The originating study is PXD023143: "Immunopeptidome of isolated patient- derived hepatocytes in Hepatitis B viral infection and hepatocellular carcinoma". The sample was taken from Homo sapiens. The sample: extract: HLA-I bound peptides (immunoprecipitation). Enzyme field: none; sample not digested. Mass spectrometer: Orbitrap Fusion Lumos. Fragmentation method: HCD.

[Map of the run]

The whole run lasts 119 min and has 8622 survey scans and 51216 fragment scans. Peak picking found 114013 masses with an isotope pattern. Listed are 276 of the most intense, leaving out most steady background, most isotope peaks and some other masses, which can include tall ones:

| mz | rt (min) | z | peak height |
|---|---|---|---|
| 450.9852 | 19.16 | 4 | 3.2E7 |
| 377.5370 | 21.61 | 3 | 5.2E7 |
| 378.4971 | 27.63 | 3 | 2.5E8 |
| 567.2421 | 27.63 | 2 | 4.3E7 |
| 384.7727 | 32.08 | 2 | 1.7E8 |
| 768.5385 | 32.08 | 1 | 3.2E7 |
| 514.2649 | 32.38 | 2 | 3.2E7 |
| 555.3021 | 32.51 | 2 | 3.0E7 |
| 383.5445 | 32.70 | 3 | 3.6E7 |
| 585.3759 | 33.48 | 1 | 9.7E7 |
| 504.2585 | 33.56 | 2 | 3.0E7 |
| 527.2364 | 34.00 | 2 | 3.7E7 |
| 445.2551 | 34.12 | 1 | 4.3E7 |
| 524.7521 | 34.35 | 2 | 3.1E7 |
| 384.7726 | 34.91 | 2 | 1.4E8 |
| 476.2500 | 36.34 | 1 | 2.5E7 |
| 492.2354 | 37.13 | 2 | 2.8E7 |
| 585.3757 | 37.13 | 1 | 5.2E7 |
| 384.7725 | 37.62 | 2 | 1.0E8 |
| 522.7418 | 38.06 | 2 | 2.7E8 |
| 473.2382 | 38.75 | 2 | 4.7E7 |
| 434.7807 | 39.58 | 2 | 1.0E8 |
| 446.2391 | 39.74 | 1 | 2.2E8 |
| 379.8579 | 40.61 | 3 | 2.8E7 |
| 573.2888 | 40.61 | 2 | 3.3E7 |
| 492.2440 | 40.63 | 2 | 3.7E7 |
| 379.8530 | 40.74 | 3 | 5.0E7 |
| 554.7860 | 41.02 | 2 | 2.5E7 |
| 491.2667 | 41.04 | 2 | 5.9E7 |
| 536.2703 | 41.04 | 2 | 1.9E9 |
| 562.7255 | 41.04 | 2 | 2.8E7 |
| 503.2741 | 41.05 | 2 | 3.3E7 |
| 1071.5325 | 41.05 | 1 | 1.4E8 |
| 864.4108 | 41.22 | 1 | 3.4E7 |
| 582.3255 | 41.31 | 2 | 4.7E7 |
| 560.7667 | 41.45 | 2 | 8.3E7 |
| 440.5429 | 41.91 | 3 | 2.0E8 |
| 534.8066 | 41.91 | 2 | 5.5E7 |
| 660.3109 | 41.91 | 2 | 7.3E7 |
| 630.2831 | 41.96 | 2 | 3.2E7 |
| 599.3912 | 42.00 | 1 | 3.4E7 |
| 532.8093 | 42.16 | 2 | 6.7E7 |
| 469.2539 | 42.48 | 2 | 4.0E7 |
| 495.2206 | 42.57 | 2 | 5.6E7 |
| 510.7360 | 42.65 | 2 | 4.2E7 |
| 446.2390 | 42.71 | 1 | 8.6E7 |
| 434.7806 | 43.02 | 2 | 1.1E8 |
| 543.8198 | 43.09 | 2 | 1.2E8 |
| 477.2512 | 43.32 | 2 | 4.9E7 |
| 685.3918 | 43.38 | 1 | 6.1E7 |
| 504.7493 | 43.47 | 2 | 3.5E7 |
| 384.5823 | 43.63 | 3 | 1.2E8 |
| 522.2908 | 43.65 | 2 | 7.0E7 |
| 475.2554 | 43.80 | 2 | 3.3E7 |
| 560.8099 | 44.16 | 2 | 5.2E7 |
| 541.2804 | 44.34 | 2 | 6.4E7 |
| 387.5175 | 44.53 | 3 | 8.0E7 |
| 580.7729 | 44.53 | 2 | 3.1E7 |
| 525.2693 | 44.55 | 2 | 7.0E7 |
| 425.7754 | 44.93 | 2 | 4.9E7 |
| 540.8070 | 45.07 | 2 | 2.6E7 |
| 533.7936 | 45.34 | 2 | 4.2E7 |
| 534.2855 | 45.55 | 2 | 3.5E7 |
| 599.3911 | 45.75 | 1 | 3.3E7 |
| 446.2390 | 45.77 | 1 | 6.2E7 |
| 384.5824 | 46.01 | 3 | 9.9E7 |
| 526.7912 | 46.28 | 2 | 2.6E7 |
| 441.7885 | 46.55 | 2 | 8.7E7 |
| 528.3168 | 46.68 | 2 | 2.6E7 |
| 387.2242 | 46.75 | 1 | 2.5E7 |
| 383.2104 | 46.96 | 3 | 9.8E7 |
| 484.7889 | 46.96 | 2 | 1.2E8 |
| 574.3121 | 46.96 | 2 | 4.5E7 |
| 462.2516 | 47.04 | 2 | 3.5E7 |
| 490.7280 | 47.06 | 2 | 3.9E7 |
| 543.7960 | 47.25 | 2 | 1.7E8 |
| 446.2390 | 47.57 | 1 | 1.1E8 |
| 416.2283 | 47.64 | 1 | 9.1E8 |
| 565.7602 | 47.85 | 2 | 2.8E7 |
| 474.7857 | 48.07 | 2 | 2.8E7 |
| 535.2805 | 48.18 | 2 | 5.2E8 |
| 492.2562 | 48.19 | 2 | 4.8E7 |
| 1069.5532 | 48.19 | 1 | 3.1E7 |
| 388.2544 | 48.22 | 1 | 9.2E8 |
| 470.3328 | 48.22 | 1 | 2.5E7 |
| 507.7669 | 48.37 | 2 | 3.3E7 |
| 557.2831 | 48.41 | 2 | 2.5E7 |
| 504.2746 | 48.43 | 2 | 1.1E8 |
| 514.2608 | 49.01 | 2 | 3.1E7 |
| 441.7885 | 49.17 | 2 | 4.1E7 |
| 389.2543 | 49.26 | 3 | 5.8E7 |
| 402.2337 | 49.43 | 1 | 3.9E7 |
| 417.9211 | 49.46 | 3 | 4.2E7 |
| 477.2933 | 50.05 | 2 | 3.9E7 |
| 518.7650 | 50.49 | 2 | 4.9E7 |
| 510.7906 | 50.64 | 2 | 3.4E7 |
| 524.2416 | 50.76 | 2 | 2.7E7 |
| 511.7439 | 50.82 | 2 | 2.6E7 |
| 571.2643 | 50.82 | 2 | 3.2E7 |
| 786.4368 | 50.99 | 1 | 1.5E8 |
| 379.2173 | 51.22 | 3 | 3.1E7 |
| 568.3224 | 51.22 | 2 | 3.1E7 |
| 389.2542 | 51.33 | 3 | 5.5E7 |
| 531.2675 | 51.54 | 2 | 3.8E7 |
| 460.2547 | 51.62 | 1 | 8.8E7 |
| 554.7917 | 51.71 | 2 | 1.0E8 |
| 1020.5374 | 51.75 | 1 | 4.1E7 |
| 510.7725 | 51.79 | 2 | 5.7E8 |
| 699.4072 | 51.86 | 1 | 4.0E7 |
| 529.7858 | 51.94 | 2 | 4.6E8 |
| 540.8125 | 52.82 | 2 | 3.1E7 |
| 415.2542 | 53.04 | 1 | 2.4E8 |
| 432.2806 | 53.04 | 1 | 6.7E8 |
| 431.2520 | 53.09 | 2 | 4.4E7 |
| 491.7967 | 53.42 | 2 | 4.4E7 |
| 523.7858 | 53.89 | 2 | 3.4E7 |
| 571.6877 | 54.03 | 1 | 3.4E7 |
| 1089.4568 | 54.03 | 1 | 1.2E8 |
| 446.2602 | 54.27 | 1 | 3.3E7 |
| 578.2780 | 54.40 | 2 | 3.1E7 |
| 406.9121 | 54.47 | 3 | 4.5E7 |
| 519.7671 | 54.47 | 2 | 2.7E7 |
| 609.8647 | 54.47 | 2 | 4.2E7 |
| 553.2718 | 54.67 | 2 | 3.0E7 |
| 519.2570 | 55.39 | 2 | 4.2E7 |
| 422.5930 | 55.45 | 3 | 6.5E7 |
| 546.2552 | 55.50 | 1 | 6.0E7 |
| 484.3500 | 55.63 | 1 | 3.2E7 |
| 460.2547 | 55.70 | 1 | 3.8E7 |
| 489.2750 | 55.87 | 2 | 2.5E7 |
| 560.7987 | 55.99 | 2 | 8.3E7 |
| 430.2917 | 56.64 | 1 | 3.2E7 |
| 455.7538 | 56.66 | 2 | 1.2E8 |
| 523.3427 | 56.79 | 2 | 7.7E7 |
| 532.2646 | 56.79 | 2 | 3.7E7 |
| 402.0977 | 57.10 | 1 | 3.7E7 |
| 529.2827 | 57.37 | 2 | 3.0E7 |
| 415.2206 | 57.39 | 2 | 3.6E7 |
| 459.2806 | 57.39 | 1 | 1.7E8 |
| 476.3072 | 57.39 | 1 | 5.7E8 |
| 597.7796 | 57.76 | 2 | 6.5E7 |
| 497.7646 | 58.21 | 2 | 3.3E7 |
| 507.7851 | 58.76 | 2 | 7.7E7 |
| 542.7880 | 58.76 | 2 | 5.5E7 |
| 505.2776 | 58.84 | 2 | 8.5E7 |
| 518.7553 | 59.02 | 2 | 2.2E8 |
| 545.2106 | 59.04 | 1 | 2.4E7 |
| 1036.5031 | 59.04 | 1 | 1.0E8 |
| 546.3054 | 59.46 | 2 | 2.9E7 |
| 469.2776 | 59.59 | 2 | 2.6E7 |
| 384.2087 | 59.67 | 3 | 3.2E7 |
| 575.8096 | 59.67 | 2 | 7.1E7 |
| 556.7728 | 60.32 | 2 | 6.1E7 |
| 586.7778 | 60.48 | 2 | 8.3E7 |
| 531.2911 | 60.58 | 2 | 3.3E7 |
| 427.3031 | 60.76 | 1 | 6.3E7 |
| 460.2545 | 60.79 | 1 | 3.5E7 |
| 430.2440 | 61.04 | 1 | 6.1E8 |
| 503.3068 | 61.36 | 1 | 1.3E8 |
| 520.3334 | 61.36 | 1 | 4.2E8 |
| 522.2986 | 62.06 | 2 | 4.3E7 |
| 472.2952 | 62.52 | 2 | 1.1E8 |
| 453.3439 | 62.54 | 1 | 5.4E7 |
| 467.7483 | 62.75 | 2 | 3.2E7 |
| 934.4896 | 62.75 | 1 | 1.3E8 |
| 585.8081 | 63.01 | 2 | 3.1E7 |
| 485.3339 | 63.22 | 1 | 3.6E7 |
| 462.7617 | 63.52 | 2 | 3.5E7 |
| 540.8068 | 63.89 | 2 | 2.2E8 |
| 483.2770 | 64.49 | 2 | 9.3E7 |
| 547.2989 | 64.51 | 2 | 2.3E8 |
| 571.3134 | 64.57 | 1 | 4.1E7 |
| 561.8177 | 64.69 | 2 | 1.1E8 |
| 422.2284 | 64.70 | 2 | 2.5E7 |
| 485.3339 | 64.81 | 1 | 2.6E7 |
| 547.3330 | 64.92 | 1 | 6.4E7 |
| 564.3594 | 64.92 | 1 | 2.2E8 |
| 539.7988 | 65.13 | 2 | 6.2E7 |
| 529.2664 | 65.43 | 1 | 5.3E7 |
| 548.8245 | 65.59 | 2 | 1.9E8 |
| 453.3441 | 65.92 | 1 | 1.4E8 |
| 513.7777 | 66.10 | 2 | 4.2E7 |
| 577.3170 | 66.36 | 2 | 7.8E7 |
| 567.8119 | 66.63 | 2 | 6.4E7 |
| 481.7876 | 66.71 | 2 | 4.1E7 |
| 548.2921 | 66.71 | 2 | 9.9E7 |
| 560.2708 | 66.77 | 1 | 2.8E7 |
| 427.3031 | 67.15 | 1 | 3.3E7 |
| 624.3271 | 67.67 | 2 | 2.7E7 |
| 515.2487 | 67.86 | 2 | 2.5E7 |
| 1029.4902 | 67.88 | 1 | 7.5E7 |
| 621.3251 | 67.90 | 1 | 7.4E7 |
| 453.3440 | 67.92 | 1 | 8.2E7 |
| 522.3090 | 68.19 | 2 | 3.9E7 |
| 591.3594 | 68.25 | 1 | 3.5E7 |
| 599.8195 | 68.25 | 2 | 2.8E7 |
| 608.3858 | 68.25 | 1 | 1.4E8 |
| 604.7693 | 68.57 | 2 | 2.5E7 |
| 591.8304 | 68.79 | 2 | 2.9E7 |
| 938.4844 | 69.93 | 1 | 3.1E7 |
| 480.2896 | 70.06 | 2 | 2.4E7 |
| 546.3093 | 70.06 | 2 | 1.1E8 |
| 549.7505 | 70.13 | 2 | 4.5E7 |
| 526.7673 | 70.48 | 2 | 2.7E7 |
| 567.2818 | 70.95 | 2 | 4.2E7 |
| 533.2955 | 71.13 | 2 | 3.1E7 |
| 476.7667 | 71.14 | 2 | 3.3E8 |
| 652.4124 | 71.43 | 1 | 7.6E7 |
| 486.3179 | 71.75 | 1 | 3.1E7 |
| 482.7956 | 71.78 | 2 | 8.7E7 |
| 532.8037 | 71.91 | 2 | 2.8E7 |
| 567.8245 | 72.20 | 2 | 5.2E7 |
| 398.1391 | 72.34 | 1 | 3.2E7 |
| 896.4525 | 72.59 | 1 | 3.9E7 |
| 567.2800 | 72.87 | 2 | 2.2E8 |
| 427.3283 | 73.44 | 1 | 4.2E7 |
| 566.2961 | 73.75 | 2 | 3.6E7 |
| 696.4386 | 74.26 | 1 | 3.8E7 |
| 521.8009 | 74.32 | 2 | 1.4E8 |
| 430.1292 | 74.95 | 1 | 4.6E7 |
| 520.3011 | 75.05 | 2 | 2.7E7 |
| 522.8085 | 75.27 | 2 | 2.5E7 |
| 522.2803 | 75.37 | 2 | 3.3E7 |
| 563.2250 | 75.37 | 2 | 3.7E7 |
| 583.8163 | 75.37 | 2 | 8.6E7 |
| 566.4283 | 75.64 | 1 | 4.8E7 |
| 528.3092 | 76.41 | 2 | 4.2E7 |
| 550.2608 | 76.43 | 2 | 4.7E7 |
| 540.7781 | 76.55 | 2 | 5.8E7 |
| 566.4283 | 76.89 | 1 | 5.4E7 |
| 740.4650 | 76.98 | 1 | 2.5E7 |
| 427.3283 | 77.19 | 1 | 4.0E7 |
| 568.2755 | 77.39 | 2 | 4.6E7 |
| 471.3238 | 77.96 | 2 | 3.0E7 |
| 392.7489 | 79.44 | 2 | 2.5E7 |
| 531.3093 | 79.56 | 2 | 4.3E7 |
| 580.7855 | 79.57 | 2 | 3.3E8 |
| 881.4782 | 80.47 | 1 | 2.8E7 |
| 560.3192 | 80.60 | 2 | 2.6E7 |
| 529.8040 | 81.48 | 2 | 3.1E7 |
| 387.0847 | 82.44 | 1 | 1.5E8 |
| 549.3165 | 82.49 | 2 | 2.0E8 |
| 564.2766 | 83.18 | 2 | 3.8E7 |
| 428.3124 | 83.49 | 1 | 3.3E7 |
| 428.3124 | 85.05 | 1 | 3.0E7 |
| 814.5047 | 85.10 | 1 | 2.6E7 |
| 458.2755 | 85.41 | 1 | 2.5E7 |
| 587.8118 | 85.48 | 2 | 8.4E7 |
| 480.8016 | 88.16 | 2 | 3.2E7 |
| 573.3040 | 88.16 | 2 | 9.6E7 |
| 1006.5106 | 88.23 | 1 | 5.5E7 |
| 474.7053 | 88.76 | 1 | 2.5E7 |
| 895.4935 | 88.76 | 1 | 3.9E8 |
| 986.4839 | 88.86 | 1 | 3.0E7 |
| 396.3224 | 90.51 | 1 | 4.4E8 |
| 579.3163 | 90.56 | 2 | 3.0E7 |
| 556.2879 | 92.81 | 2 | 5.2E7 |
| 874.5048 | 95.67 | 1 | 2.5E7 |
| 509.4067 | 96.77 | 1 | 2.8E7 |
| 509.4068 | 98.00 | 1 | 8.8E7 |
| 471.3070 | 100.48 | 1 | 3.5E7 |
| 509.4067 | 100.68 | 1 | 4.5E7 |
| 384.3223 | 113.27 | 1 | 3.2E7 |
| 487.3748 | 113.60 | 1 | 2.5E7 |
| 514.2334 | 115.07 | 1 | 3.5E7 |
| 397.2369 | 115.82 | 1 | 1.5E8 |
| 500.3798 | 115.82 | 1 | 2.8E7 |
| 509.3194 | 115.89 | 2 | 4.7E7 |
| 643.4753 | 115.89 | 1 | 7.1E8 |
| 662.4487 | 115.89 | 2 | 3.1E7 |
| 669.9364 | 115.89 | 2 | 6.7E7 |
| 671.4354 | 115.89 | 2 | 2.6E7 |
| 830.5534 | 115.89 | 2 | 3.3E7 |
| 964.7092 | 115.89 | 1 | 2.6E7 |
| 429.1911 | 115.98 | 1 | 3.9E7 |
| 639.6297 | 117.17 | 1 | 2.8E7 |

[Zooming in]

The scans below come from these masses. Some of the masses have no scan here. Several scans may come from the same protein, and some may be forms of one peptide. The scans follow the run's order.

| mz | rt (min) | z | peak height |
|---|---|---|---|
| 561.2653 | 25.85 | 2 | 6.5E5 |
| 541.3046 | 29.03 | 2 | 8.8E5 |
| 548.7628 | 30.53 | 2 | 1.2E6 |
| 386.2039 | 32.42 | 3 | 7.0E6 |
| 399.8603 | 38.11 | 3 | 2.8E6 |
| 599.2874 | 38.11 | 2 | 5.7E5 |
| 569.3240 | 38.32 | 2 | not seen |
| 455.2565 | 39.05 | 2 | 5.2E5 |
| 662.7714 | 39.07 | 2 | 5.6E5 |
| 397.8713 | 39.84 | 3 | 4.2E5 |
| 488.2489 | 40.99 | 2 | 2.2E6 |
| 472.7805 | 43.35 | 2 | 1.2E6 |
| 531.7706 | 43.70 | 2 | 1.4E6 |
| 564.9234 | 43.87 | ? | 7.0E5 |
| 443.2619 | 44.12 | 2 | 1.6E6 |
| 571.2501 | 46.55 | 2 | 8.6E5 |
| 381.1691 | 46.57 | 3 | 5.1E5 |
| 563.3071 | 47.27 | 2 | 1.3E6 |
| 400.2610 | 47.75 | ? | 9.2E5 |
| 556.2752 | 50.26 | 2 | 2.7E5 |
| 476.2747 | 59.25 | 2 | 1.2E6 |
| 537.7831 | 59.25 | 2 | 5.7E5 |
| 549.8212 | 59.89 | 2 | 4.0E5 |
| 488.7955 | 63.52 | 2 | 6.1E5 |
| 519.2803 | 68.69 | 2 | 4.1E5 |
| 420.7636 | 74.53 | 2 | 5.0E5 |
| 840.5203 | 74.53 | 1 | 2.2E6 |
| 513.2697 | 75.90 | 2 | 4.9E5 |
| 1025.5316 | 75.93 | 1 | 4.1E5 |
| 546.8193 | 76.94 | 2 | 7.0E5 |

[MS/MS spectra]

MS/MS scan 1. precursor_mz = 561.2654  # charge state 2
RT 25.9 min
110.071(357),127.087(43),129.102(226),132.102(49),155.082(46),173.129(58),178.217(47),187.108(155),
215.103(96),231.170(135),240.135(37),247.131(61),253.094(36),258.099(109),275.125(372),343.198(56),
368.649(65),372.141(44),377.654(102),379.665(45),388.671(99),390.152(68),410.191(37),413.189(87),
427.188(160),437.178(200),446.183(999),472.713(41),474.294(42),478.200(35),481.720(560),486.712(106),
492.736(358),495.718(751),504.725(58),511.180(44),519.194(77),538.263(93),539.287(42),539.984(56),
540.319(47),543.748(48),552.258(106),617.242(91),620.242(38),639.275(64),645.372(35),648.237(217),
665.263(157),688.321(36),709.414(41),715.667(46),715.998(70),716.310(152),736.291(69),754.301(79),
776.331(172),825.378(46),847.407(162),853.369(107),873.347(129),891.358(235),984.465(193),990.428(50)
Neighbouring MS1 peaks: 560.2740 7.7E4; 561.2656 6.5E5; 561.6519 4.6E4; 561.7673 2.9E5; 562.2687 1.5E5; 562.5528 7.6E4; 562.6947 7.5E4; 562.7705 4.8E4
Labelled peaks: 110.071 -> imm H; 132.102 -> y1; 187.108 -> internal-DV-CO; 215.103 -> internal-DV; 231.170 -> y2; 247.131 -> a2; 253.094 -> internal-HD; 275.125 -> b2; 343.198 -> internal-KDV; 372.141 -> b3-H2O; 379.665 -> b6-H2O++; 388.671 -> b6++; 390.152 -> b3; 437.178 -> b7-H2O++; 446.183 -> b7++; 474.294 -> y4; 486.712 -> b8-H2O++; 492.736 -> y8++; 495.718 -> b8++; 511.180 -> internal-HDEE; 519.194 -> b4; 552.258 -> precursor-H2O++; 620.242 -> a5; 648.237 -> b5; 776.331 -> b6; 847.407 -> y7; 873.347 -> b7-H2O; 891.358 -> b7; 984.465 -> y8; 990.428 -> b8
Suggested sequence: HHDEEKDVI [99%]
Protein: NADPH oxidase 2 (CYBB, P04839)

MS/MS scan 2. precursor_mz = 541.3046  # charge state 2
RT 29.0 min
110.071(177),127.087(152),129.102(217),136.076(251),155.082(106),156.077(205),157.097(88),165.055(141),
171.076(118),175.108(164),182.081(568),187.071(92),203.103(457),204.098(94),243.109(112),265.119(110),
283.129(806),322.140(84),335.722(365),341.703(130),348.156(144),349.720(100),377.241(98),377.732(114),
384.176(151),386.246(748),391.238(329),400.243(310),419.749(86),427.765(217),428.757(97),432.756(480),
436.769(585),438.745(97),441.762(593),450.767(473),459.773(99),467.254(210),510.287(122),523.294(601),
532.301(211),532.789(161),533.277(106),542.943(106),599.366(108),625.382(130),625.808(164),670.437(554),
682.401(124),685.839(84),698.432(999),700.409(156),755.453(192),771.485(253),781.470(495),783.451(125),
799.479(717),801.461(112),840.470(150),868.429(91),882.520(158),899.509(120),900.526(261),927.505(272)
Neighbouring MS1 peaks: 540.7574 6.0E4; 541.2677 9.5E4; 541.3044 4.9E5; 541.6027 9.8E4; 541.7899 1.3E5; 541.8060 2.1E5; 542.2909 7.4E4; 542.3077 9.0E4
Labelled peaks: 129.102 -> internal-GV-CO; 136.076 -> imm Y; 157.097 -> internal-GV; 175.108 -> internal-TT-CO; 182.081 -> y1; 203.103 -> internal-TT; 265.119 -> y2-H2O; 283.129 -> y2; 349.720 -> b7++; 384.176 -> y3; 391.238 -> b8-H2O++; 400.243 -> b8++; 441.762 -> b9-H2O++; 450.767 -> b9++; 532.301 -> precursor-H2O++; 532.789 -> precursor-NH3++; 599.366 -> b6; 670.437 -> a7; 698.432 -> b7; 771.485 -> a8; 781.470 -> b8-H2O; 799.479 -> b8; 882.520 -> b9-H2O; 900.526 -> b9
Suggested sequence: RLKGSGVTTY [90%]
Protein: Retinol dehydrogenase 11 (RDH11, Q8TC12)

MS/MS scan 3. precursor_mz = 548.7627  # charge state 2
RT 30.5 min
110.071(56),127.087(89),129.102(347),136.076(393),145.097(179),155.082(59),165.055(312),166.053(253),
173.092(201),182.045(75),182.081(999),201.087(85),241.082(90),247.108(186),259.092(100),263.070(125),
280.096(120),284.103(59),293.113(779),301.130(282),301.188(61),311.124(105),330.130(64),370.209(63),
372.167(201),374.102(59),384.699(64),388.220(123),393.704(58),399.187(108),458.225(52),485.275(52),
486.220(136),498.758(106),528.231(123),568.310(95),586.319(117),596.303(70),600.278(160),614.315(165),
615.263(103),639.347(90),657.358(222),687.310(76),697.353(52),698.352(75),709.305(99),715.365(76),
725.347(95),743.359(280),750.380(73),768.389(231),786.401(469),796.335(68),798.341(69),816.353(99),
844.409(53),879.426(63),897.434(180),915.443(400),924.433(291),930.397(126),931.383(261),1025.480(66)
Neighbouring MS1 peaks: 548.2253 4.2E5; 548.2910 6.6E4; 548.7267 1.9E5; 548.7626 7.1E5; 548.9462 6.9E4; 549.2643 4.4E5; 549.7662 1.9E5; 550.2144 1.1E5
Labelled peaks: 136.076 -> imm Y; 145.097 -> a2; 155.082 -> b2-H2O; 173.092 -> b2; 182.081 -> y1; 201.087 -> internal-AE; 241.082 -> internal-EE-H2O; 259.092 -> internal-EE; 293.113 -> y2-H2O; 301.188 -> b3; 311.124 -> y2; 330.130 -> internal-AEE; 370.209 -> b4-H2O; 384.699 -> b8-H2O++; 388.220 -> b4; 393.704 -> b8++; 399.187 -> internal-PTAE; 458.225 -> b9++; 485.275 -> b5; 528.231 -> internal-PTAEE; 568.310 -> b6-H2O; 586.319 -> b6; 639.347 -> b7-H2O; 657.358 -> b7; 709.305 -> y6; 768.389 -> b8-H2O; 786.401 -> b8; 796.335 -> y7; 897.434 -> b9-H2O; 915.443 -> b9; 924.433 -> y8; 1025.480 -> y9
Suggested sequence: ATKSPTAEEY [99%]
Protein: Adhesion G protein-coupled receptor F5 (ADGRF5, Q8IZF2)
Looks chimeric with: YHALDSENM(ox)/2 at m/z 548.23, with 166.053 -> y1; 280.096 -> y2; 301.130 -> b2; 372.167 -> b3; 600.278 -> b5; 687.310 -> b6; 816.353 -> b7; 930.397 -> b8

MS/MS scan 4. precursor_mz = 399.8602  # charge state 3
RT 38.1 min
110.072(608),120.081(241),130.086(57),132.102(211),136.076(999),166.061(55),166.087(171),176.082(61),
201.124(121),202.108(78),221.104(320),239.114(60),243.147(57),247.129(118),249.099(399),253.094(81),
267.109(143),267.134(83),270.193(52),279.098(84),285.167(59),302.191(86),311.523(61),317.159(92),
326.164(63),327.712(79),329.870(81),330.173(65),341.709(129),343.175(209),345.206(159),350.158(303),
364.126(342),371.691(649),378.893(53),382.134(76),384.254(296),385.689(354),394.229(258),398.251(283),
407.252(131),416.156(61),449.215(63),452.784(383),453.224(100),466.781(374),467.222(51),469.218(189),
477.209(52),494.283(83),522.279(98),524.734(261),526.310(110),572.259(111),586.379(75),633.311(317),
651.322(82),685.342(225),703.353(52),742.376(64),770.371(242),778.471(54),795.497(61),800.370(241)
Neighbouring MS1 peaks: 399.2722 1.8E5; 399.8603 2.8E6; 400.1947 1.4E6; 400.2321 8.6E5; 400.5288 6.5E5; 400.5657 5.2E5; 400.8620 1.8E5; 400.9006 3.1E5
Labelled peaks: 110.072 -> imm H; 132.102 -> y1; 136.076 -> imm Y; 239.114 -> a2; 247.129 -> y2; 249.099 -> b2-H2O; 253.094 -> internal-HD; 267.109 -> b2; 270.193 -> internal-IR; 279.098 -> internal-YD; 317.159 -> b5-H2O++; 326.164 -> b5++; 343.175 -> y5-H2O++; 364.126 -> b3-H2O; 382.134 -> b3; 385.689 -> b6-H2O++; 407.252 -> internal-IRH; 416.156 -> internal-HYD; 467.222 -> b7-H2O++; 477.209 -> b4-H2O; 522.279 -> internal-HDIR; 524.734 -> b8-H2O++; 572.259 -> internal-RHYD; 633.311 -> b5-H2O; 651.322 -> b5; 685.342 -> y5-H2O; 703.353 -> y5; 770.371 -> b6-H2O
Suggested sequence: EHDIRHYDL [99%]
Protein: Helicase MOV-10 (MOV10, Q9HCE1)

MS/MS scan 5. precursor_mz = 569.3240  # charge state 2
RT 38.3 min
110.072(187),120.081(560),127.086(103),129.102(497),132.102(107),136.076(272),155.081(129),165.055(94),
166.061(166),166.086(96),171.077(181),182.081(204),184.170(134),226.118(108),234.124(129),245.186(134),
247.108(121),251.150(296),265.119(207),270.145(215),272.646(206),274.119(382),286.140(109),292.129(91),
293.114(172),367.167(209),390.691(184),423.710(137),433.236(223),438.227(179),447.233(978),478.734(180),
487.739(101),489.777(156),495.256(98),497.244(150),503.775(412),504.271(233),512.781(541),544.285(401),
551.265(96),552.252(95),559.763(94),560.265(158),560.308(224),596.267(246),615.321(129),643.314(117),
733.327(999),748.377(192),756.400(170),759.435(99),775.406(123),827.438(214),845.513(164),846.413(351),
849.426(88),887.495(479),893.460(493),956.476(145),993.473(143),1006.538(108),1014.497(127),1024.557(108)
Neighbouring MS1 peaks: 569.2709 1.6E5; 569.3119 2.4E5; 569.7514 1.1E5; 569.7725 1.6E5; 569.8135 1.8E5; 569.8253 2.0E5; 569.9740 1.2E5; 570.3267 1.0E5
Labelled peaks: 110.072 -> imm H; 132.102 -> y1; 245.186 -> y2; 251.150 -> b2; 438.227 -> b7-H2O++; 447.233 -> b7++; 503.775 -> b8++; 504.271 -> y8-NH3++; 512.781 -> y8++; 551.265 -> internal-HQRE; 748.377 -> b6-NH3; 759.435 -> y6; 887.495 -> y7; 893.460 -> b7; 1006.538 -> b8; 1024.557 -> y8
Suggested sequence: IHQRETQLI [99%]
Protein: Zinc finger protein 624 (ZNF624, Q9P2J8)

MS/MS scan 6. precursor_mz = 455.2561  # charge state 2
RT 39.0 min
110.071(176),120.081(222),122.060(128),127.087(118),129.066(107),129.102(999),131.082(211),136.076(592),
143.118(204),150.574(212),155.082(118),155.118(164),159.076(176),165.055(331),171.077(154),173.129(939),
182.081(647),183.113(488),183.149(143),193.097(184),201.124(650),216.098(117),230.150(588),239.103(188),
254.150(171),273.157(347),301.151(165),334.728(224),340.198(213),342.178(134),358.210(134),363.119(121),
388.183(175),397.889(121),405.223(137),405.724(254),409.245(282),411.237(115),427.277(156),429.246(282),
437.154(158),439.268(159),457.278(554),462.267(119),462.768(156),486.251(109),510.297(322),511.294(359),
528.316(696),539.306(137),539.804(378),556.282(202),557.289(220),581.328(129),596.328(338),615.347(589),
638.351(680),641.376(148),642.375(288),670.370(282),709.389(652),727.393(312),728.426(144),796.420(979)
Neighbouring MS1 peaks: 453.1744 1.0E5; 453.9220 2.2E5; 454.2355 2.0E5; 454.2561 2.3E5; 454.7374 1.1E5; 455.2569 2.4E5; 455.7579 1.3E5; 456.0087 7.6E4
Labelled peaks: 136.076 -> imm Y; 173.129 -> a2; 182.081 -> y1; 183.113 -> b2-H2O; 201.124 -> b2; 216.098 -> internal-SAG; 254.150 -> b3-H2O; 301.151 -> internal-AGAT; 358.210 -> internal-GATK; 409.245 -> y3; 510.297 -> y4; 581.328 -> y5; 638.351 -> y6; 709.389 -> y7; 728.426 -> b8; 796.420 -> y8
Suggested sequence: LSAGATKVY [99%]
Protein: Ribose-phosphate pyrophosphokinase 2 (PRPS2, P11908)

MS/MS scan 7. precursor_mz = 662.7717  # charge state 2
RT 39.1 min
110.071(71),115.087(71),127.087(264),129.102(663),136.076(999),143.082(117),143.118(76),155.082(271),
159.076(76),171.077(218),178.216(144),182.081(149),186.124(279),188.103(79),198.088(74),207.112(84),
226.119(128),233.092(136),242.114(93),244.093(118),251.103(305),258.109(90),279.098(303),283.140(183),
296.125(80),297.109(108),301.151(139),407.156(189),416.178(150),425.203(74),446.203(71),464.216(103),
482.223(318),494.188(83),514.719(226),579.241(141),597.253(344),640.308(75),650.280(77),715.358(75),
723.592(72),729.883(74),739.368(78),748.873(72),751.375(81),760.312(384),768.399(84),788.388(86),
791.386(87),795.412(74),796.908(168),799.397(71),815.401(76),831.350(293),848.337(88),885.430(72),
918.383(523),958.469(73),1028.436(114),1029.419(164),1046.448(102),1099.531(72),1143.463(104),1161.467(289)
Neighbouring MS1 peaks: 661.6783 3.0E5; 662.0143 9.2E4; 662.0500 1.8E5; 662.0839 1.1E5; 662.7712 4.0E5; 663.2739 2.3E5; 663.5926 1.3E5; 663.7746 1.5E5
Labelled peaks: 136.076 -> imm Y; 159.076 -> internal-SA; 182.081 -> y1; 186.124 -> internal-GK; 244.093 -> internal-DQ; 251.103 -> a2; 279.098 -> b2; 297.109 -> y2; 301.151 -> internal-DGK; 407.156 -> b3; 416.178 -> y7++; 425.203 -> y3; 464.216 -> y4-H2O; 482.223 -> y4; 494.188 -> b4; 514.719 -> b9++; 579.241 -> y5-H2O; 597.253 -> y5; 760.312 -> y6; 831.350 -> y7; 918.383 -> y8; 1028.436 -> b9; 1029.419 -> y9-NH3; 1046.448 -> y9; 1143.463 -> b10; 1161.467 -> y10
Suggested sequence: YDQSAYDGKDY [99%]
Protein: HLA class I histocompatibility antigen, C alpha chain (HLA-C, P10321)

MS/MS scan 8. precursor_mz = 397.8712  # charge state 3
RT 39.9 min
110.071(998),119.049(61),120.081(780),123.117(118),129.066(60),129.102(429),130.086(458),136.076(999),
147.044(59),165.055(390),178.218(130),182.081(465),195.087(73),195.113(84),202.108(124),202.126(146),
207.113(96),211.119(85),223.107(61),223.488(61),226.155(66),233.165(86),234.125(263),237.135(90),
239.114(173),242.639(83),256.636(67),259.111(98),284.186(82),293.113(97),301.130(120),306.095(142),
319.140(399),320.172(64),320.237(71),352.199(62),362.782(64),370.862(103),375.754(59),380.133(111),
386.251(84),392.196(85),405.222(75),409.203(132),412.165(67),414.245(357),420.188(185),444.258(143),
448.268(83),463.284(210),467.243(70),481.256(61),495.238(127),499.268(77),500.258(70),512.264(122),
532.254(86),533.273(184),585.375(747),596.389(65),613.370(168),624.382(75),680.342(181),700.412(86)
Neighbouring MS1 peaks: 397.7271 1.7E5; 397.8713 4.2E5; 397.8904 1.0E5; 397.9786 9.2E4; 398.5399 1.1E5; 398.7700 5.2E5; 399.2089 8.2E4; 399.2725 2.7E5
Labelled peaks: 110.071 -> imm H; 120.081 -> imm F; 136.076 -> imm Y; 182.081 -> y1; 211.119 -> internal-TH-CO; 237.135 -> internal-VH; 239.114 -> internal-TH; 256.636 -> b4++; 259.111 -> b2-NH3; 301.130 -> y2-H2O; 319.140 -> y2; 352.199 -> internal-LTH; 392.196 -> precursor-NH3+++; 409.203 -> y6++; 420.188 -> y3; 448.268 -> b4-CH4SO; 495.238 -> b4-NH3; 499.268 -> internal-HFLT; 500.258 -> y8-CH4SO++; 512.264 -> b4; 532.254 -> y8++; 533.273 -> y4; 680.342 -> y5
Suggested sequence: KM(ox)VHFLTHY [99%]
Protein: PAT complex subunit CCDC47 (CCDC47, Q96A33)

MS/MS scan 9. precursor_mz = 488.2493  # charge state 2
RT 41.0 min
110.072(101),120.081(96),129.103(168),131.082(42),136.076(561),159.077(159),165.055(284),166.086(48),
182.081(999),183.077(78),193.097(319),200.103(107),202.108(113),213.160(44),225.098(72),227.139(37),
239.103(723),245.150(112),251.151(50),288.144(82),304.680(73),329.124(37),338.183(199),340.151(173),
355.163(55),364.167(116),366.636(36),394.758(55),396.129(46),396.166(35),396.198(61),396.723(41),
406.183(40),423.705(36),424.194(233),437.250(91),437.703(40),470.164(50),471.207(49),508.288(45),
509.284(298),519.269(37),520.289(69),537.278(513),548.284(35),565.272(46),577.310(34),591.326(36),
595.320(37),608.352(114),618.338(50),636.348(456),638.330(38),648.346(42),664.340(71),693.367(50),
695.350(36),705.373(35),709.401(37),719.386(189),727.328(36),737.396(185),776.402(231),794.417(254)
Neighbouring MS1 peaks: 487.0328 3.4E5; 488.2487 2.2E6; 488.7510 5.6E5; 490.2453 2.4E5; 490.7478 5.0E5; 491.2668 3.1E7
Labelled peaks: 110.072 -> imm H; 131.082 -> internal-TG-CO; 136.076 -> imm Y; 159.077 -> internal-TG; 182.081 -> y1; 183.077 -> b2-NH3; 200.103 -> b2; 213.160 -> internal-LV; 225.098 -> internal-SH; 239.103 -> y2; 251.151 -> internal-HL; 338.183 -> internal-SHL; 340.151 -> y3; 396.198 -> a4; 406.183 -> b4-H2O; 424.194 -> b4; 437.250 -> internal-SHLV; 509.284 -> a5; 519.269 -> b5-H2O; 537.278 -> b5; 608.352 -> a6; 618.338 -> b6-H2O; 636.348 -> b6; 709.401 -> a7; 719.386 -> b7-H2O; 737.396 -> b7; 794.417 -> b8
Suggested sequence: AQSHLVTGY [99%]
Protein: E3 ubiquitin-protein ligase TTC3 (TTC3, P53804)

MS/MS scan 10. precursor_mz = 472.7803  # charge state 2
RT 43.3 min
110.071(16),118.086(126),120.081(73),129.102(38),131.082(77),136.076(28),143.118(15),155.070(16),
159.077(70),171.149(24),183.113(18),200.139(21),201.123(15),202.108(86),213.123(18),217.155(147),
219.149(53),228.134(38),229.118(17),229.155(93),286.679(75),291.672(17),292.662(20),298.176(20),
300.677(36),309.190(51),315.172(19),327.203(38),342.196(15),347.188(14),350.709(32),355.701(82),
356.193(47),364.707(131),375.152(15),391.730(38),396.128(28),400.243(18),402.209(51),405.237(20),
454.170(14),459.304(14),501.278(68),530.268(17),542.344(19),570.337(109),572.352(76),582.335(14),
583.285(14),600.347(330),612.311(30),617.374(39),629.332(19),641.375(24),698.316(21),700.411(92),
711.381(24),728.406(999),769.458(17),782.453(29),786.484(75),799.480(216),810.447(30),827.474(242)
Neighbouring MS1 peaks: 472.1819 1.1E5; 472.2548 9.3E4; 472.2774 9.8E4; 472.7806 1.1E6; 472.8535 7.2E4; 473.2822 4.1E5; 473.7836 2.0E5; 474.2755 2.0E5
Labelled peaks: 118.086 -> y1; 131.082 -> a2; 159.077 -> b2; 200.139 -> internal-VQ-CO; 217.155 -> y2; 228.134 -> internal-VQ; 291.672 -> b6-H2O++; 300.677 -> b6++; 327.203 -> y3-H2O; 355.701 -> b7-H2O++; 356.193 -> b7-NH3++; 364.707 -> b7++; 402.209 -> b4; 405.237 -> b8-H2O++; 501.278 -> b5; 572.352 -> a6; 582.335 -> b6-H2O; 600.347 -> b6; 700.411 -> a7; 711.381 -> b7-NH3; 728.406 -> b7; 769.458 -> y7-NH3; 786.484 -> y7; 799.480 -> a8; 810.447 -> b8-NH3; 827.474 -> b8
Suggested sequence: SASRVVQVV [99%]
Protein: Alpha-ketoglutarate dehydrogenase component 4 (KGD4, P82909)

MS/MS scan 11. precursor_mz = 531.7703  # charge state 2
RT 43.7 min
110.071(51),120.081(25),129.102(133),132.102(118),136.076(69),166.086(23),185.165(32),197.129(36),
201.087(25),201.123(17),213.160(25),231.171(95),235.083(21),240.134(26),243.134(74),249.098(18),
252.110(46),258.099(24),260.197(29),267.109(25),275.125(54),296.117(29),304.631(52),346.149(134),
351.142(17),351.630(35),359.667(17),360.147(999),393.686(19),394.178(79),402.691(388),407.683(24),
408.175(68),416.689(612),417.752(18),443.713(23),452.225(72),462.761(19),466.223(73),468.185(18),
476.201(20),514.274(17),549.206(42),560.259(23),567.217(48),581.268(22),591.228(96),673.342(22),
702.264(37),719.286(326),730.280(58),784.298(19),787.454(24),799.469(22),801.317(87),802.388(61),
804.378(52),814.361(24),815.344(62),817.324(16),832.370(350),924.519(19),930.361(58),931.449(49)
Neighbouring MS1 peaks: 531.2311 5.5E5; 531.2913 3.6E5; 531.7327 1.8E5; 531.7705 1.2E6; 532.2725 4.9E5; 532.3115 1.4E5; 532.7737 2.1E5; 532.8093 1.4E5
Labelled peaks: 110.071 -> imm H; 132.102 -> y1; 213.160 -> y2-H2O; 231.171 -> y2; 235.083 -> b2-NH3; 252.110 -> b2; 296.117 -> b5++; 351.142 -> b6-H2O++; 351.630 -> b6-NH3++; 360.147 -> b6++; 407.683 -> b7-H2O++; 408.175 -> b7-NH3++; 416.689 -> b7++; 466.223 -> b8++; 468.185 -> internal-SHDQ; 476.201 -> b4; 591.228 -> b5; 702.264 -> b6-NH3; 719.286 -> b6; 804.378 -> a7; 814.361 -> b7-H2O; 815.344 -> b7-NH3; 832.370 -> b7
Suggested sequence: NHSHDQLVL [99%]
Protein: EARP and GARP complex-interacting protein 1 (EIPR1, Q53HC9)
Looks chimeric with: EHANDYAEI/2 at m/z 531.23, with 267.109 -> b2; 567.217 -> b5; 730.280 -> b6; 801.317 -> b7; 930.361 -> b8

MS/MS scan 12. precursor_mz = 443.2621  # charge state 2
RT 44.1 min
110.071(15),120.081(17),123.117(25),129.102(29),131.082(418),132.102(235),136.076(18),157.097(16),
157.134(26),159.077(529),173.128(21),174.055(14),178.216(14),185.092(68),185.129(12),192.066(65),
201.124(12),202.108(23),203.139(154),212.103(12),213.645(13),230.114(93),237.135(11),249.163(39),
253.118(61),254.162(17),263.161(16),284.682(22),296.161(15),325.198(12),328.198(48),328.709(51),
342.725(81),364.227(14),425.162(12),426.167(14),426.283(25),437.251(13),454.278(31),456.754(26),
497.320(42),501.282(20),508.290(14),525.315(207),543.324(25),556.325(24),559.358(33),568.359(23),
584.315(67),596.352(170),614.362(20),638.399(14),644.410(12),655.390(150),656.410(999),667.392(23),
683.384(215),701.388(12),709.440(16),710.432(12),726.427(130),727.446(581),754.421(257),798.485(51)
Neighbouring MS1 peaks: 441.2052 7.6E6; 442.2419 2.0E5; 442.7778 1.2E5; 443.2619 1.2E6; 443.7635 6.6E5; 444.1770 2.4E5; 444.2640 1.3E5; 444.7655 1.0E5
Labelled peaks: 131.082 -> a2; 132.102 -> y1; 159.077 -> b2; 173.128 -> internal-TV-CO; 185.129 -> y2-H2O; 201.124 -> internal-TV; 203.139 -> y2; 212.103 -> b3-H2O; 230.114 -> b3; 254.162 -> internal-PR; 325.198 -> internal-APR; 328.709 -> y6++; 364.227 -> y7++; 454.278 -> internal-PRTV; 525.315 -> internal-PRTVA; 556.325 -> a6; 559.358 -> y5; 584.315 -> b6; 638.399 -> y6-H2O; 655.390 -> a7; 656.410 -> y6; 683.384 -> b7; 709.440 -> y7-H2O; 726.427 -> a8; 727.446 -> y7; 754.421 -> b8; 798.485 -> y8
Suggested sequence: SAAPRTVAL [99%]
Protein: HLA class II histocompatibility antigen, DP beta 1 chain (HLA-DPB1, P04440)

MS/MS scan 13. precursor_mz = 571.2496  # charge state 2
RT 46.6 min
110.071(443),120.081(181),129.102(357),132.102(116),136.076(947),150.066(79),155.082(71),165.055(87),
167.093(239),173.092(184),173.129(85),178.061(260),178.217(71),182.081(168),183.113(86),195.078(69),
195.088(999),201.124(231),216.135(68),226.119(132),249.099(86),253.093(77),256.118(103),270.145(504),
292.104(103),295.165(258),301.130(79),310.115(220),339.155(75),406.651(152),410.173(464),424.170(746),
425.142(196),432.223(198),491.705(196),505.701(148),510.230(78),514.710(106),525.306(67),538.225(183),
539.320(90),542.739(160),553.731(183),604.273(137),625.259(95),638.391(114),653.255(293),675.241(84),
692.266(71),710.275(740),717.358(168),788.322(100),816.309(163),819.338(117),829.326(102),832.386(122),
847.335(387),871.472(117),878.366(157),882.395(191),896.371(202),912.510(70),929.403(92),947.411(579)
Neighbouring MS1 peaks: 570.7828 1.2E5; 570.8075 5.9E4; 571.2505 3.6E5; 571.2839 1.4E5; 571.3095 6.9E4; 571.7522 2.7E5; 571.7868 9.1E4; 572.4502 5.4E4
Labelled peaks: 110.071 -> imm H; 132.102 -> y1; 136.076 -> imm Y; 167.093 -> a2; 195.088 -> b2; 253.093 -> internal-HD; 292.104 -> b3-H2O; 295.165 -> y2; 301.130 -> internal-HY; 310.115 -> b3; 424.170 -> b8++; 425.142 -> b4; 432.223 -> y3; 505.701 -> b9++; 510.230 -> a5; 538.225 -> b5; 542.739 -> y9++; 604.273 -> y5; 692.266 -> b7-H2O; 710.275 -> b7; 717.358 -> y6; 819.338 -> a8; 829.326 -> b8-H2O; 832.386 -> y7; 847.335 -> b8; 929.403 -> y8-H2O; 947.411 -> y8
Suggested sequence: GHDDLGDHYL [99%]
Protein: COP9 signalosome complex subunit 1 (GPS1, Q13098)

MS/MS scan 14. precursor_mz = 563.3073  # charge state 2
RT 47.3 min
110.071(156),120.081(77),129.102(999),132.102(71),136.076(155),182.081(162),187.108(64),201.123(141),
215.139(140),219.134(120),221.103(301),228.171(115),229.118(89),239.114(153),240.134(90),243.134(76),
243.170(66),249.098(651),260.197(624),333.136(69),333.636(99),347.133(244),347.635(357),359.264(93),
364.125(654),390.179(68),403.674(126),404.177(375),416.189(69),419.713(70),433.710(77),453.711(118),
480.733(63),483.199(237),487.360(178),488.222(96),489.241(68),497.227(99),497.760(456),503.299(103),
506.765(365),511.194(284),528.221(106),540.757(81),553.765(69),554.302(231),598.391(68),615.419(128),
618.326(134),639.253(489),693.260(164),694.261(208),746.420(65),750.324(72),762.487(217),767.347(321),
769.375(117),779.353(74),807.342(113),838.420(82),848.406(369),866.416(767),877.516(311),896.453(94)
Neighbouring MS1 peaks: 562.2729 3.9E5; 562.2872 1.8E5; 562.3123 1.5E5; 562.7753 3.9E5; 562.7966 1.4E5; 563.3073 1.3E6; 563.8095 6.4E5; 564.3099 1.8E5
Labelled peaks: 110.071 -> imm H; 120.081 -> imm F; 132.102 -> y1; 221.103 -> a2; 228.171 -> internal-KV; 243.170 -> y2-NH3; 249.098 -> b2; 260.197 -> y2; 359.264 -> y3; 364.125 -> b3; 433.710 -> b7++; 483.199 -> a4; 487.360 -> y4; 489.241 -> b8-NH3++; 497.760 -> b8++; 503.299 -> internal-FQKV; 511.194 -> b4; 528.221 -> internal-HDFQ; 554.302 -> precursor-H2O++; 598.391 -> y5-NH3; 615.419 -> y5; 639.253 -> b5; 750.324 -> b6-NH3; 762.487 -> y6; 767.347 -> b6; 838.420 -> a7; 848.406 -> b7-H2O; 866.416 -> b7; 877.516 -> y7
Suggested sequence: (pyro)-QHDFQKVKL [99%]
Protein: Testis-expressed protein 10 (TEX10, Q9NXF1)

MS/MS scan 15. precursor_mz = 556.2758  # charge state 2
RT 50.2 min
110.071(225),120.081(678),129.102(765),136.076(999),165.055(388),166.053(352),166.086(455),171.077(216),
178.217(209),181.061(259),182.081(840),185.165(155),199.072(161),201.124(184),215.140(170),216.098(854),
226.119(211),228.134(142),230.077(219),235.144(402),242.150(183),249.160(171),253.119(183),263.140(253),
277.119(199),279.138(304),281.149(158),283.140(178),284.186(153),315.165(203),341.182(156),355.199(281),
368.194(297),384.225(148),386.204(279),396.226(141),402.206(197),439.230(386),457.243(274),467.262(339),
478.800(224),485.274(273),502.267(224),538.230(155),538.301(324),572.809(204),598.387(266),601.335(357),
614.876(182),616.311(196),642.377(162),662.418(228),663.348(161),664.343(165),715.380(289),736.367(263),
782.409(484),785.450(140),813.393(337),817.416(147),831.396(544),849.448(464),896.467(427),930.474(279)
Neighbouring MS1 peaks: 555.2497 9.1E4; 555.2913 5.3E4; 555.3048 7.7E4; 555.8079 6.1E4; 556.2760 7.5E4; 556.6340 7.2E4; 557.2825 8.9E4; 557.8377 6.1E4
Labelled peaks: 120.081 -> imm F; 136.076 -> imm Y; 182.081 -> y1; 199.072 -> b2-NH3; 216.098 -> b2; 263.140 -> y2-H2O; 281.149 -> y2; 355.199 -> internal-PEK; 502.267 -> internal-PEKF; 538.230 -> b5-H2O; 538.301 -> y4-H2O; 601.335 -> internal-PEKFV; 782.409 -> y6; 813.393 -> b7-H2O; 831.396 -> b7; 930.474 -> b8
Suggested sequence: SQNPEKFVY [98%]
Protein: 55 kDa erythrocyte membrane protein (MPP1, Q00013)

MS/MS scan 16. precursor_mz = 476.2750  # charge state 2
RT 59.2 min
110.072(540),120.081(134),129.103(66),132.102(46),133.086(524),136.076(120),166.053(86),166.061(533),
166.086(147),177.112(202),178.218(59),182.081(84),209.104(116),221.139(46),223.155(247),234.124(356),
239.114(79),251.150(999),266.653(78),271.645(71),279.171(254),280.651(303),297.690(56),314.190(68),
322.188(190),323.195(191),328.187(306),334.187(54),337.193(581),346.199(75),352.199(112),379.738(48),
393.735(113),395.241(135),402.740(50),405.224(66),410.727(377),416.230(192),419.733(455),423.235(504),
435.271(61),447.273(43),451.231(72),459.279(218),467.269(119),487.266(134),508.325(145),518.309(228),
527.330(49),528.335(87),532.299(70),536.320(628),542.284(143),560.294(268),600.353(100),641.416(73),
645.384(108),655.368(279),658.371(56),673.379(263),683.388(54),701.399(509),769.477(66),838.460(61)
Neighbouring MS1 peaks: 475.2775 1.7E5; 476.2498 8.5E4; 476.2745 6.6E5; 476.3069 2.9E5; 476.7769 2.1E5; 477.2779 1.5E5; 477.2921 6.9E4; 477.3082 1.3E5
Labelled peaks: 110.072 -> imm H; 120.081 -> imm F; 166.086 -> y1; 209.104 -> internal-AH; 223.155 -> a2; 239.114 -> internal-HT; 251.150 -> b2; 279.171 -> y2; 322.188 -> internal-IAH; 328.187 -> b6-H2O++; 334.187 -> b3-H2O; 337.193 -> b6++; 352.199 -> b3; 393.735 -> b7++; 410.727 -> y7-H2O++; 416.230 -> y3; 419.733 -> y7++; 423.235 -> internal-HTIA; 435.271 -> internal-IAHL; 447.273 -> b4-H2O; 467.269 -> precursor-H2O++; 487.266 -> y4; 508.325 -> a5; 518.309 -> b5-H2O; 536.320 -> b5; 600.353 -> y5; 645.384 -> a6; 655.368 -> b6-H2O; 673.379 -> b6; 683.388 -> y6-H2O; 701.399 -> y6; 838.460 -> y7
Suggested sequence: IHTIAHLF [99%]
Protein: NADPH oxidase 2 (CYBB, P04839)

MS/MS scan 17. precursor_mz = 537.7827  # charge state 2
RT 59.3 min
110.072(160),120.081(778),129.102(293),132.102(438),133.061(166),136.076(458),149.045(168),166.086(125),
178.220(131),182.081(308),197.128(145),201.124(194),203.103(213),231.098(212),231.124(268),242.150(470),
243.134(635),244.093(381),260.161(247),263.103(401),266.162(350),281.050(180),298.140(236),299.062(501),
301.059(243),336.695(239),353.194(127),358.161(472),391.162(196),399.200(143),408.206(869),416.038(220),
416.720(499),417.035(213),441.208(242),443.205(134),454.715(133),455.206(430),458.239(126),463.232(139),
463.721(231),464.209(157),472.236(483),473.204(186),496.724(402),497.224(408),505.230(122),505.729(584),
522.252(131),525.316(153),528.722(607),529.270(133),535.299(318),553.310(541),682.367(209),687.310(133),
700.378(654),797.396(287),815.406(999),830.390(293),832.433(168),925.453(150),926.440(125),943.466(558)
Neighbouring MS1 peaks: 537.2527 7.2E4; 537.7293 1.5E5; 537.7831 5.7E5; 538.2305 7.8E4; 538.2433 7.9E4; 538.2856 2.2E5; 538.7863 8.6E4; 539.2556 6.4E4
Labelled peaks: 110.072 -> imm H; 120.081 -> imm F; 132.102 -> y1; 201.124 -> internal-SI; 242.150 -> y2-H2O; 243.134 -> y2-NH3; 244.093 -> internal-DQ; 260.161 -> y2; 263.103 -> internal-FD; 266.162 -> b2; 353.194 -> b3; 358.161 -> y3-NH3; 391.162 -> internal-FDQ; 399.200 -> b7-H2O++; 408.206 -> b7++; 463.232 -> b8-H2O++; 463.721 -> b8-NH3++; 472.236 -> b8++; 505.230 -> y4-NH3; 522.252 -> y4; 525.316 -> a5; 529.270 -> precursor-NH3++; 535.299 -> b5-H2O; 553.310 -> b5; 682.367 -> b6-H2O; 700.378 -> b6; 797.396 -> b7-H2O; 815.406 -> b7; 925.453 -> b8-H2O; 926.440 -> b8-NH3; 943.466 -> b8
Suggested sequence: KHSSIFDQL [99%]
Protein: 55 kDa erythrocyte membrane protein (MPP1, Q00013)

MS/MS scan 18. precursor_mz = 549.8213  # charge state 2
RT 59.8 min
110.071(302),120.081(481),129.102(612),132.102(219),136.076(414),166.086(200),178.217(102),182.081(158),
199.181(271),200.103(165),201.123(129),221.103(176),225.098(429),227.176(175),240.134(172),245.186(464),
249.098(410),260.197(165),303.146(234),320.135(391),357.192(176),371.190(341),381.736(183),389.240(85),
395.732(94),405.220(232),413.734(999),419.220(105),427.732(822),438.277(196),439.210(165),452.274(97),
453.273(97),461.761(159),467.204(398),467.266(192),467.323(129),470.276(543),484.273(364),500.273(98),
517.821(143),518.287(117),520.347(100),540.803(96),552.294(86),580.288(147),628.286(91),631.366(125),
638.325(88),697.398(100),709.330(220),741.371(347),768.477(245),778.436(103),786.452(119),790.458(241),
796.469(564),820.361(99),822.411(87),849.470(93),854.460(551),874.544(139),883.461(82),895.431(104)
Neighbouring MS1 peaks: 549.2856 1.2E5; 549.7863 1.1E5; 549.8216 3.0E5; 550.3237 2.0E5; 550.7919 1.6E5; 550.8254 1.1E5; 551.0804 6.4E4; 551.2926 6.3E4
Labelled peaks: 110.071 -> imm H; 132.102 -> y1; 225.098 -> b2; 227.176 -> y2-H2O; 245.186 -> y2; 371.190 -> b6++; 419.220 -> b7-NH3++; 427.732 -> b7++; 484.273 -> b8++; 517.821 -> precursor-CH4SO++; 628.286 -> b5; 741.371 -> b6; 790.458 -> b7-CH4SO; 854.460 -> b7; 874.544 -> y7
Suggested sequence: SHM(ox)KQLLLI [99%]
Protein: Nuclear receptor-binding factor 2 (NRBF2, Q96F24)

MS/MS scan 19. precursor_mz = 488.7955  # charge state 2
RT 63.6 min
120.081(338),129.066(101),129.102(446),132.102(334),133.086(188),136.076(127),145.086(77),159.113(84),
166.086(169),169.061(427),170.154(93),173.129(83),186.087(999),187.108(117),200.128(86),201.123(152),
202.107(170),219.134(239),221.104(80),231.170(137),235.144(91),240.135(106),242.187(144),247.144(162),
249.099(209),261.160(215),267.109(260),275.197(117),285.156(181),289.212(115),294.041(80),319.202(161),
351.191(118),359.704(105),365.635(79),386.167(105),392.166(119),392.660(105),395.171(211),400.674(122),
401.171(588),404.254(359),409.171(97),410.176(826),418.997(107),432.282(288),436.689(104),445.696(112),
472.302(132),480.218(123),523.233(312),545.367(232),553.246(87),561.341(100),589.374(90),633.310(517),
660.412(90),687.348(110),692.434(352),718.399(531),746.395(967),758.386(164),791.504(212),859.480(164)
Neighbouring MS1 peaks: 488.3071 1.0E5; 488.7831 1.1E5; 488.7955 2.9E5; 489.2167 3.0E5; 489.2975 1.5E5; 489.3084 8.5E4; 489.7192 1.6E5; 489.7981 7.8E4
Labelled peaks: 120.081 -> imm F; 132.102 -> y1; 169.061 -> b2-NH3; 186.087 -> b2; 285.156 -> b3; 432.282 -> y4; 545.367 -> y5; 692.434 -> y6; 791.504 -> y7
Suggested sequence: GQVFLKTAL [99%]
Protein: 3'-5' exoribonuclease HELZ2 (HELZ2, Q9BYK8)

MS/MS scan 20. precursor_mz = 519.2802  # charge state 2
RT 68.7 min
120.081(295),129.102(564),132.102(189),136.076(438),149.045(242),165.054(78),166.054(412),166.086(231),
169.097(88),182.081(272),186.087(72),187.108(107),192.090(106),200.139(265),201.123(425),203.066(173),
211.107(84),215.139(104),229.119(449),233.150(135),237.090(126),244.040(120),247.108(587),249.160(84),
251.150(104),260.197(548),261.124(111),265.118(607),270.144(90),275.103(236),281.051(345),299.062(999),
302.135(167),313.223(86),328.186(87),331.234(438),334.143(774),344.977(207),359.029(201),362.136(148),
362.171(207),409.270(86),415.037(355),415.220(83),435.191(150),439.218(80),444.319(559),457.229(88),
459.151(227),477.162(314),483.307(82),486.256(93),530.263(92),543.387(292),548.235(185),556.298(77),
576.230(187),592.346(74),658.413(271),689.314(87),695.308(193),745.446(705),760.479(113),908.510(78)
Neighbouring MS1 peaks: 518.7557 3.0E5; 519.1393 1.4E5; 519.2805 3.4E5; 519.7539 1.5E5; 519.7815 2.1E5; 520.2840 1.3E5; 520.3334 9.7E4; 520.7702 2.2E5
Labelled peaks: 132.102 -> y1; 136.076 -> imm Y; 260.197 -> y2; 265.118 -> a2; 275.103 -> b2-H2O; 302.135 -> internal-SDV; 313.223 -> y3-H2O; 328.186 -> internal-DVL; 331.234 -> y3; 362.136 -> b3-H2O; 415.220 -> internal-SDVL; 444.319 -> y4; 477.162 -> b4-H2O; 543.387 -> y5; 576.230 -> b5-H2O; 658.413 -> y6; 689.314 -> b6-H2O; 745.446 -> y7; 908.510 -> y8
Suggested sequence: EYSDVLAKL [99%]
Protein: Transcription factor Gibbin (AHDC1, Q5TGY3)

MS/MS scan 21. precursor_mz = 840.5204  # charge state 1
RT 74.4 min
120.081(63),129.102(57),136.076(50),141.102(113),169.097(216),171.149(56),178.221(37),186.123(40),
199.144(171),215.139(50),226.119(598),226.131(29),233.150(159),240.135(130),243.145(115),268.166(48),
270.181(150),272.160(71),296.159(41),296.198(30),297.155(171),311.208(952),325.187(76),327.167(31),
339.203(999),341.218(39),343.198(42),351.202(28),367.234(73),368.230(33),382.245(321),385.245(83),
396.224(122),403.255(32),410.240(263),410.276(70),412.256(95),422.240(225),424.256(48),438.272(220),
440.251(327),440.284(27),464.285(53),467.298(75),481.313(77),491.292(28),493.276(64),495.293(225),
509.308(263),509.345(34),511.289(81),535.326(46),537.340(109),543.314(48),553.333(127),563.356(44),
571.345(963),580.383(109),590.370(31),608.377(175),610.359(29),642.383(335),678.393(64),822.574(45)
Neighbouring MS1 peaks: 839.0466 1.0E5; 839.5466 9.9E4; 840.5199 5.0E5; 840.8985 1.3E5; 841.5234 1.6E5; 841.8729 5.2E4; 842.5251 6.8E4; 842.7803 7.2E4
Labelled peaks: 171.149 -> a2; 199.144 -> b2; 215.139 -> y2-H2O; 226.119 -> internal-PAG; 233.150 -> y2; 240.135 -> internal-APA; 268.166 -> internal-VAP; 270.181 -> b3; 272.160 -> internal-GIT; 297.155 -> internal-APAG; 339.203 -> internal-VAPA; 343.198 -> internal-AGIT; 367.234 -> b4; 385.245 -> y4-H2O; 403.255 -> y4; 410.276 -> a5; 438.272 -> b5; 440.251 -> internal-PAGIT; 467.298 -> a6; 495.293 -> b6; 553.333 -> y6-H2O; 571.345 -> y6; 580.383 -> a7; 590.370 -> b7-H2O; 608.377 -> b7; 642.383 -> y7
Suggested sequence: VVAPAGITL [99%]
Protein: Inosine-5'-monophosphate dehydrogenase 2 (IMPDH2, P12268)

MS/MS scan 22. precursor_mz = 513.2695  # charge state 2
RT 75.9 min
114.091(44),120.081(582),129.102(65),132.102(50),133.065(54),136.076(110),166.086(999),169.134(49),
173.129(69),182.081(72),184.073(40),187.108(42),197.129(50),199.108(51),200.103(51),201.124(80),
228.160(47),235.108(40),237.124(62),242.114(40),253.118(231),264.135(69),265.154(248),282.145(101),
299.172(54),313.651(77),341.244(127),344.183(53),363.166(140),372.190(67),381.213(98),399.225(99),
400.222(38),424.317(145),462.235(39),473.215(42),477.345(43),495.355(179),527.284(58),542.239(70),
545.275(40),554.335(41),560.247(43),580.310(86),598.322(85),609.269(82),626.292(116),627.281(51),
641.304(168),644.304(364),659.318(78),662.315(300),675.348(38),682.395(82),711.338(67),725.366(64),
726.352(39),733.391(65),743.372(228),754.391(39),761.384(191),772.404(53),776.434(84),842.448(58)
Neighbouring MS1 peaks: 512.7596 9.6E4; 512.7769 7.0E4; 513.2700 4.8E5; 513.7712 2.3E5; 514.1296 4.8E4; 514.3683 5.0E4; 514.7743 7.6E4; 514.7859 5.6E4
Labelled peaks: 120.081 -> imm F; 136.076 -> imm Y; 166.086 -> y1; 173.129 -> internal-TV-CO; 199.108 -> internal-PT; 200.103 -> b2; 201.124 -> internal-TV; 235.108 -> internal-AY; 265.154 -> y2; 363.166 -> b3; 399.225 -> internal-PTTV; 644.304 -> b6-H2O; 662.315 -> b6; 733.391 -> a7; 743.372 -> b7-H2O; 761.384 -> b7; 842.448 -> b8-H2O
Suggested sequence: QAYPTTVVF [99%]
Protein: DnaJ homolog subfamily C member 10 (DNAJC10, Q8IXB1)

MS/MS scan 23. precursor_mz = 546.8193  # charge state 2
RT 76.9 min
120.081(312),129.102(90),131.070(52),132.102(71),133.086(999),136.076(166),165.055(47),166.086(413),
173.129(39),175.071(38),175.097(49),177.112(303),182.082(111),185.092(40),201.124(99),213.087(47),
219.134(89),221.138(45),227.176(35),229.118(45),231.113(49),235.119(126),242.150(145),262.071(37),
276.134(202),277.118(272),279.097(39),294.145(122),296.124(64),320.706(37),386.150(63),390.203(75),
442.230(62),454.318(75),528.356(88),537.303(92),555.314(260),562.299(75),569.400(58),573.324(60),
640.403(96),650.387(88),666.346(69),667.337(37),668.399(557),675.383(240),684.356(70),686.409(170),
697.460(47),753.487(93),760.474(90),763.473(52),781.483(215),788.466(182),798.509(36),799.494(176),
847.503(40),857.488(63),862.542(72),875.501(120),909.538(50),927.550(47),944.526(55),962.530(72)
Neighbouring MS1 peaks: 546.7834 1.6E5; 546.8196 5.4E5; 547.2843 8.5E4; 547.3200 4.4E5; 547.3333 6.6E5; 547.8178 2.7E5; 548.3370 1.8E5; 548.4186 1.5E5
Labelled peaks: 120.081 -> imm F; 166.086 -> y1; 213.087 -> b2-H2O; 276.134 -> y2-H2O; 277.118 -> y2-NH3; 294.145 -> y2; 390.203 -> y3-NH3; 442.230 -> b4-H2O; 555.314 -> b5-H2O; 573.324 -> b5; 668.399 -> b6-H2O; 686.409 -> b6; 781.483 -> b7-H2O; 799.494 -> b7; 862.542 -> y7; 909.538 -> b8-H2O; 927.550 -> b8
Suggested sequence: ETTKLILQF [99%]
Protein: Unconventional myosin-VIIb (MYO7B, Q6PIF6)

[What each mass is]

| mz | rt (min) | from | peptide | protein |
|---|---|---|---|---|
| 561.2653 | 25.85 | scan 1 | HHDEEKDVI | CYBB |
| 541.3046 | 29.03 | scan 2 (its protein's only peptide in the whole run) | RLKGSGVTTY | RDH11 (rests on one peptide) |
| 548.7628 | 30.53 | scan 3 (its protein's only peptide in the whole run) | ATKSPTAEEY | ADGRF5 (rests on one peptide) |
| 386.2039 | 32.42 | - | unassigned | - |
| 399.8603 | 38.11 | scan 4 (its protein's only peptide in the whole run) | EHDIRHYDL | MOV10 (rests on one peptide) |
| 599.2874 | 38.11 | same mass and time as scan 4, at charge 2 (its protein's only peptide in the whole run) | EHDIRHYDL | MOV10 (rests on one peptide) |
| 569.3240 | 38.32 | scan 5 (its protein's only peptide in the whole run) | IHQRETQLI | ZNF624 (rests on one peptide) |
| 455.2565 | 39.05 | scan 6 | LSAGATKVY | PRPS2 |
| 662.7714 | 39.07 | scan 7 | YDQSAYDGKDY | HLA-C |
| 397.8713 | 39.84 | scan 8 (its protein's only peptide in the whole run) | KM(ox)VHFLTHY | CCDC47 (rests on one peptide) |
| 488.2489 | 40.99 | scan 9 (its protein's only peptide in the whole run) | AQSHLVTGY | TTC3 (rests on one peptide) |
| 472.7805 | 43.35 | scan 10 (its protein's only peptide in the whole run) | SASRVVQVV | KGD4 (rests on one peptide) |
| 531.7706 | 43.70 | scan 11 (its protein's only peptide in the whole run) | NHSHDQLVL | EIPR1 (rests on one peptide) |
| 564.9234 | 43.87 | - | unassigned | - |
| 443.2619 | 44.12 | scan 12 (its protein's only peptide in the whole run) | SAAPRTVAL | HLA-DPB1 (rests on one peptide) |
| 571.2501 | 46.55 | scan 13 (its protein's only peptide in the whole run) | GHDDLGDHYL | GPS1 (rests on one peptide) |
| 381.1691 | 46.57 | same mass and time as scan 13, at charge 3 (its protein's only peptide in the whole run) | GHDDLGDHYL | GPS1 (rests on one peptide) |
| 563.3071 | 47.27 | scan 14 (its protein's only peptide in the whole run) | (pyro)-QHDFQKVKL | TEX10 (rests on one peptide) |
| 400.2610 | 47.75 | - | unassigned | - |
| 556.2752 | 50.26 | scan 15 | SQNPEKFVY | MPP1 |
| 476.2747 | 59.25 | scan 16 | IHTIAHLF | CYBB |
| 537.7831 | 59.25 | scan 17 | KHSSIFDQL | MPP1 |
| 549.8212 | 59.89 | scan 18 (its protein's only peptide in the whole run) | SHM(ox)KQLLLI | NRBF2 (rests on one peptide) |
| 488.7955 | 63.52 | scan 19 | GQVFLKTAL | HELZ2 |
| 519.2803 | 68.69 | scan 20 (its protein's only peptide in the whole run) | EYSDVLAKL | AHDC1 (rests on one peptide) |
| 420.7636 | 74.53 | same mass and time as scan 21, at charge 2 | VVAPAGITL | IMPDH2 |
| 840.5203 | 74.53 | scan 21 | VVAPAGITL | IMPDH2 |
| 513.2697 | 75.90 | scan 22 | QAYPTTVVF | DNAJC10 |
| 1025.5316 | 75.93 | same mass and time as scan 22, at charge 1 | QAYPTTVVF | DNAJC10 |
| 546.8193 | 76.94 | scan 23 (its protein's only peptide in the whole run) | ETTKLILQF | MYO7B (rests on one peptide) |

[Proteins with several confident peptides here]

- Scans 1 and 16: 2 peptides of NADPH oxidase 2 (CYBB, P04839). These scans cover residues 114-121 and 494-502 of its 570 residues.
- Scans 15 and 17: 2 peptides of 55 kDa erythrocyte membrane protein (MPP1, Q00013). These scans cover residues 258-266 and 304-312 of its 466 residues.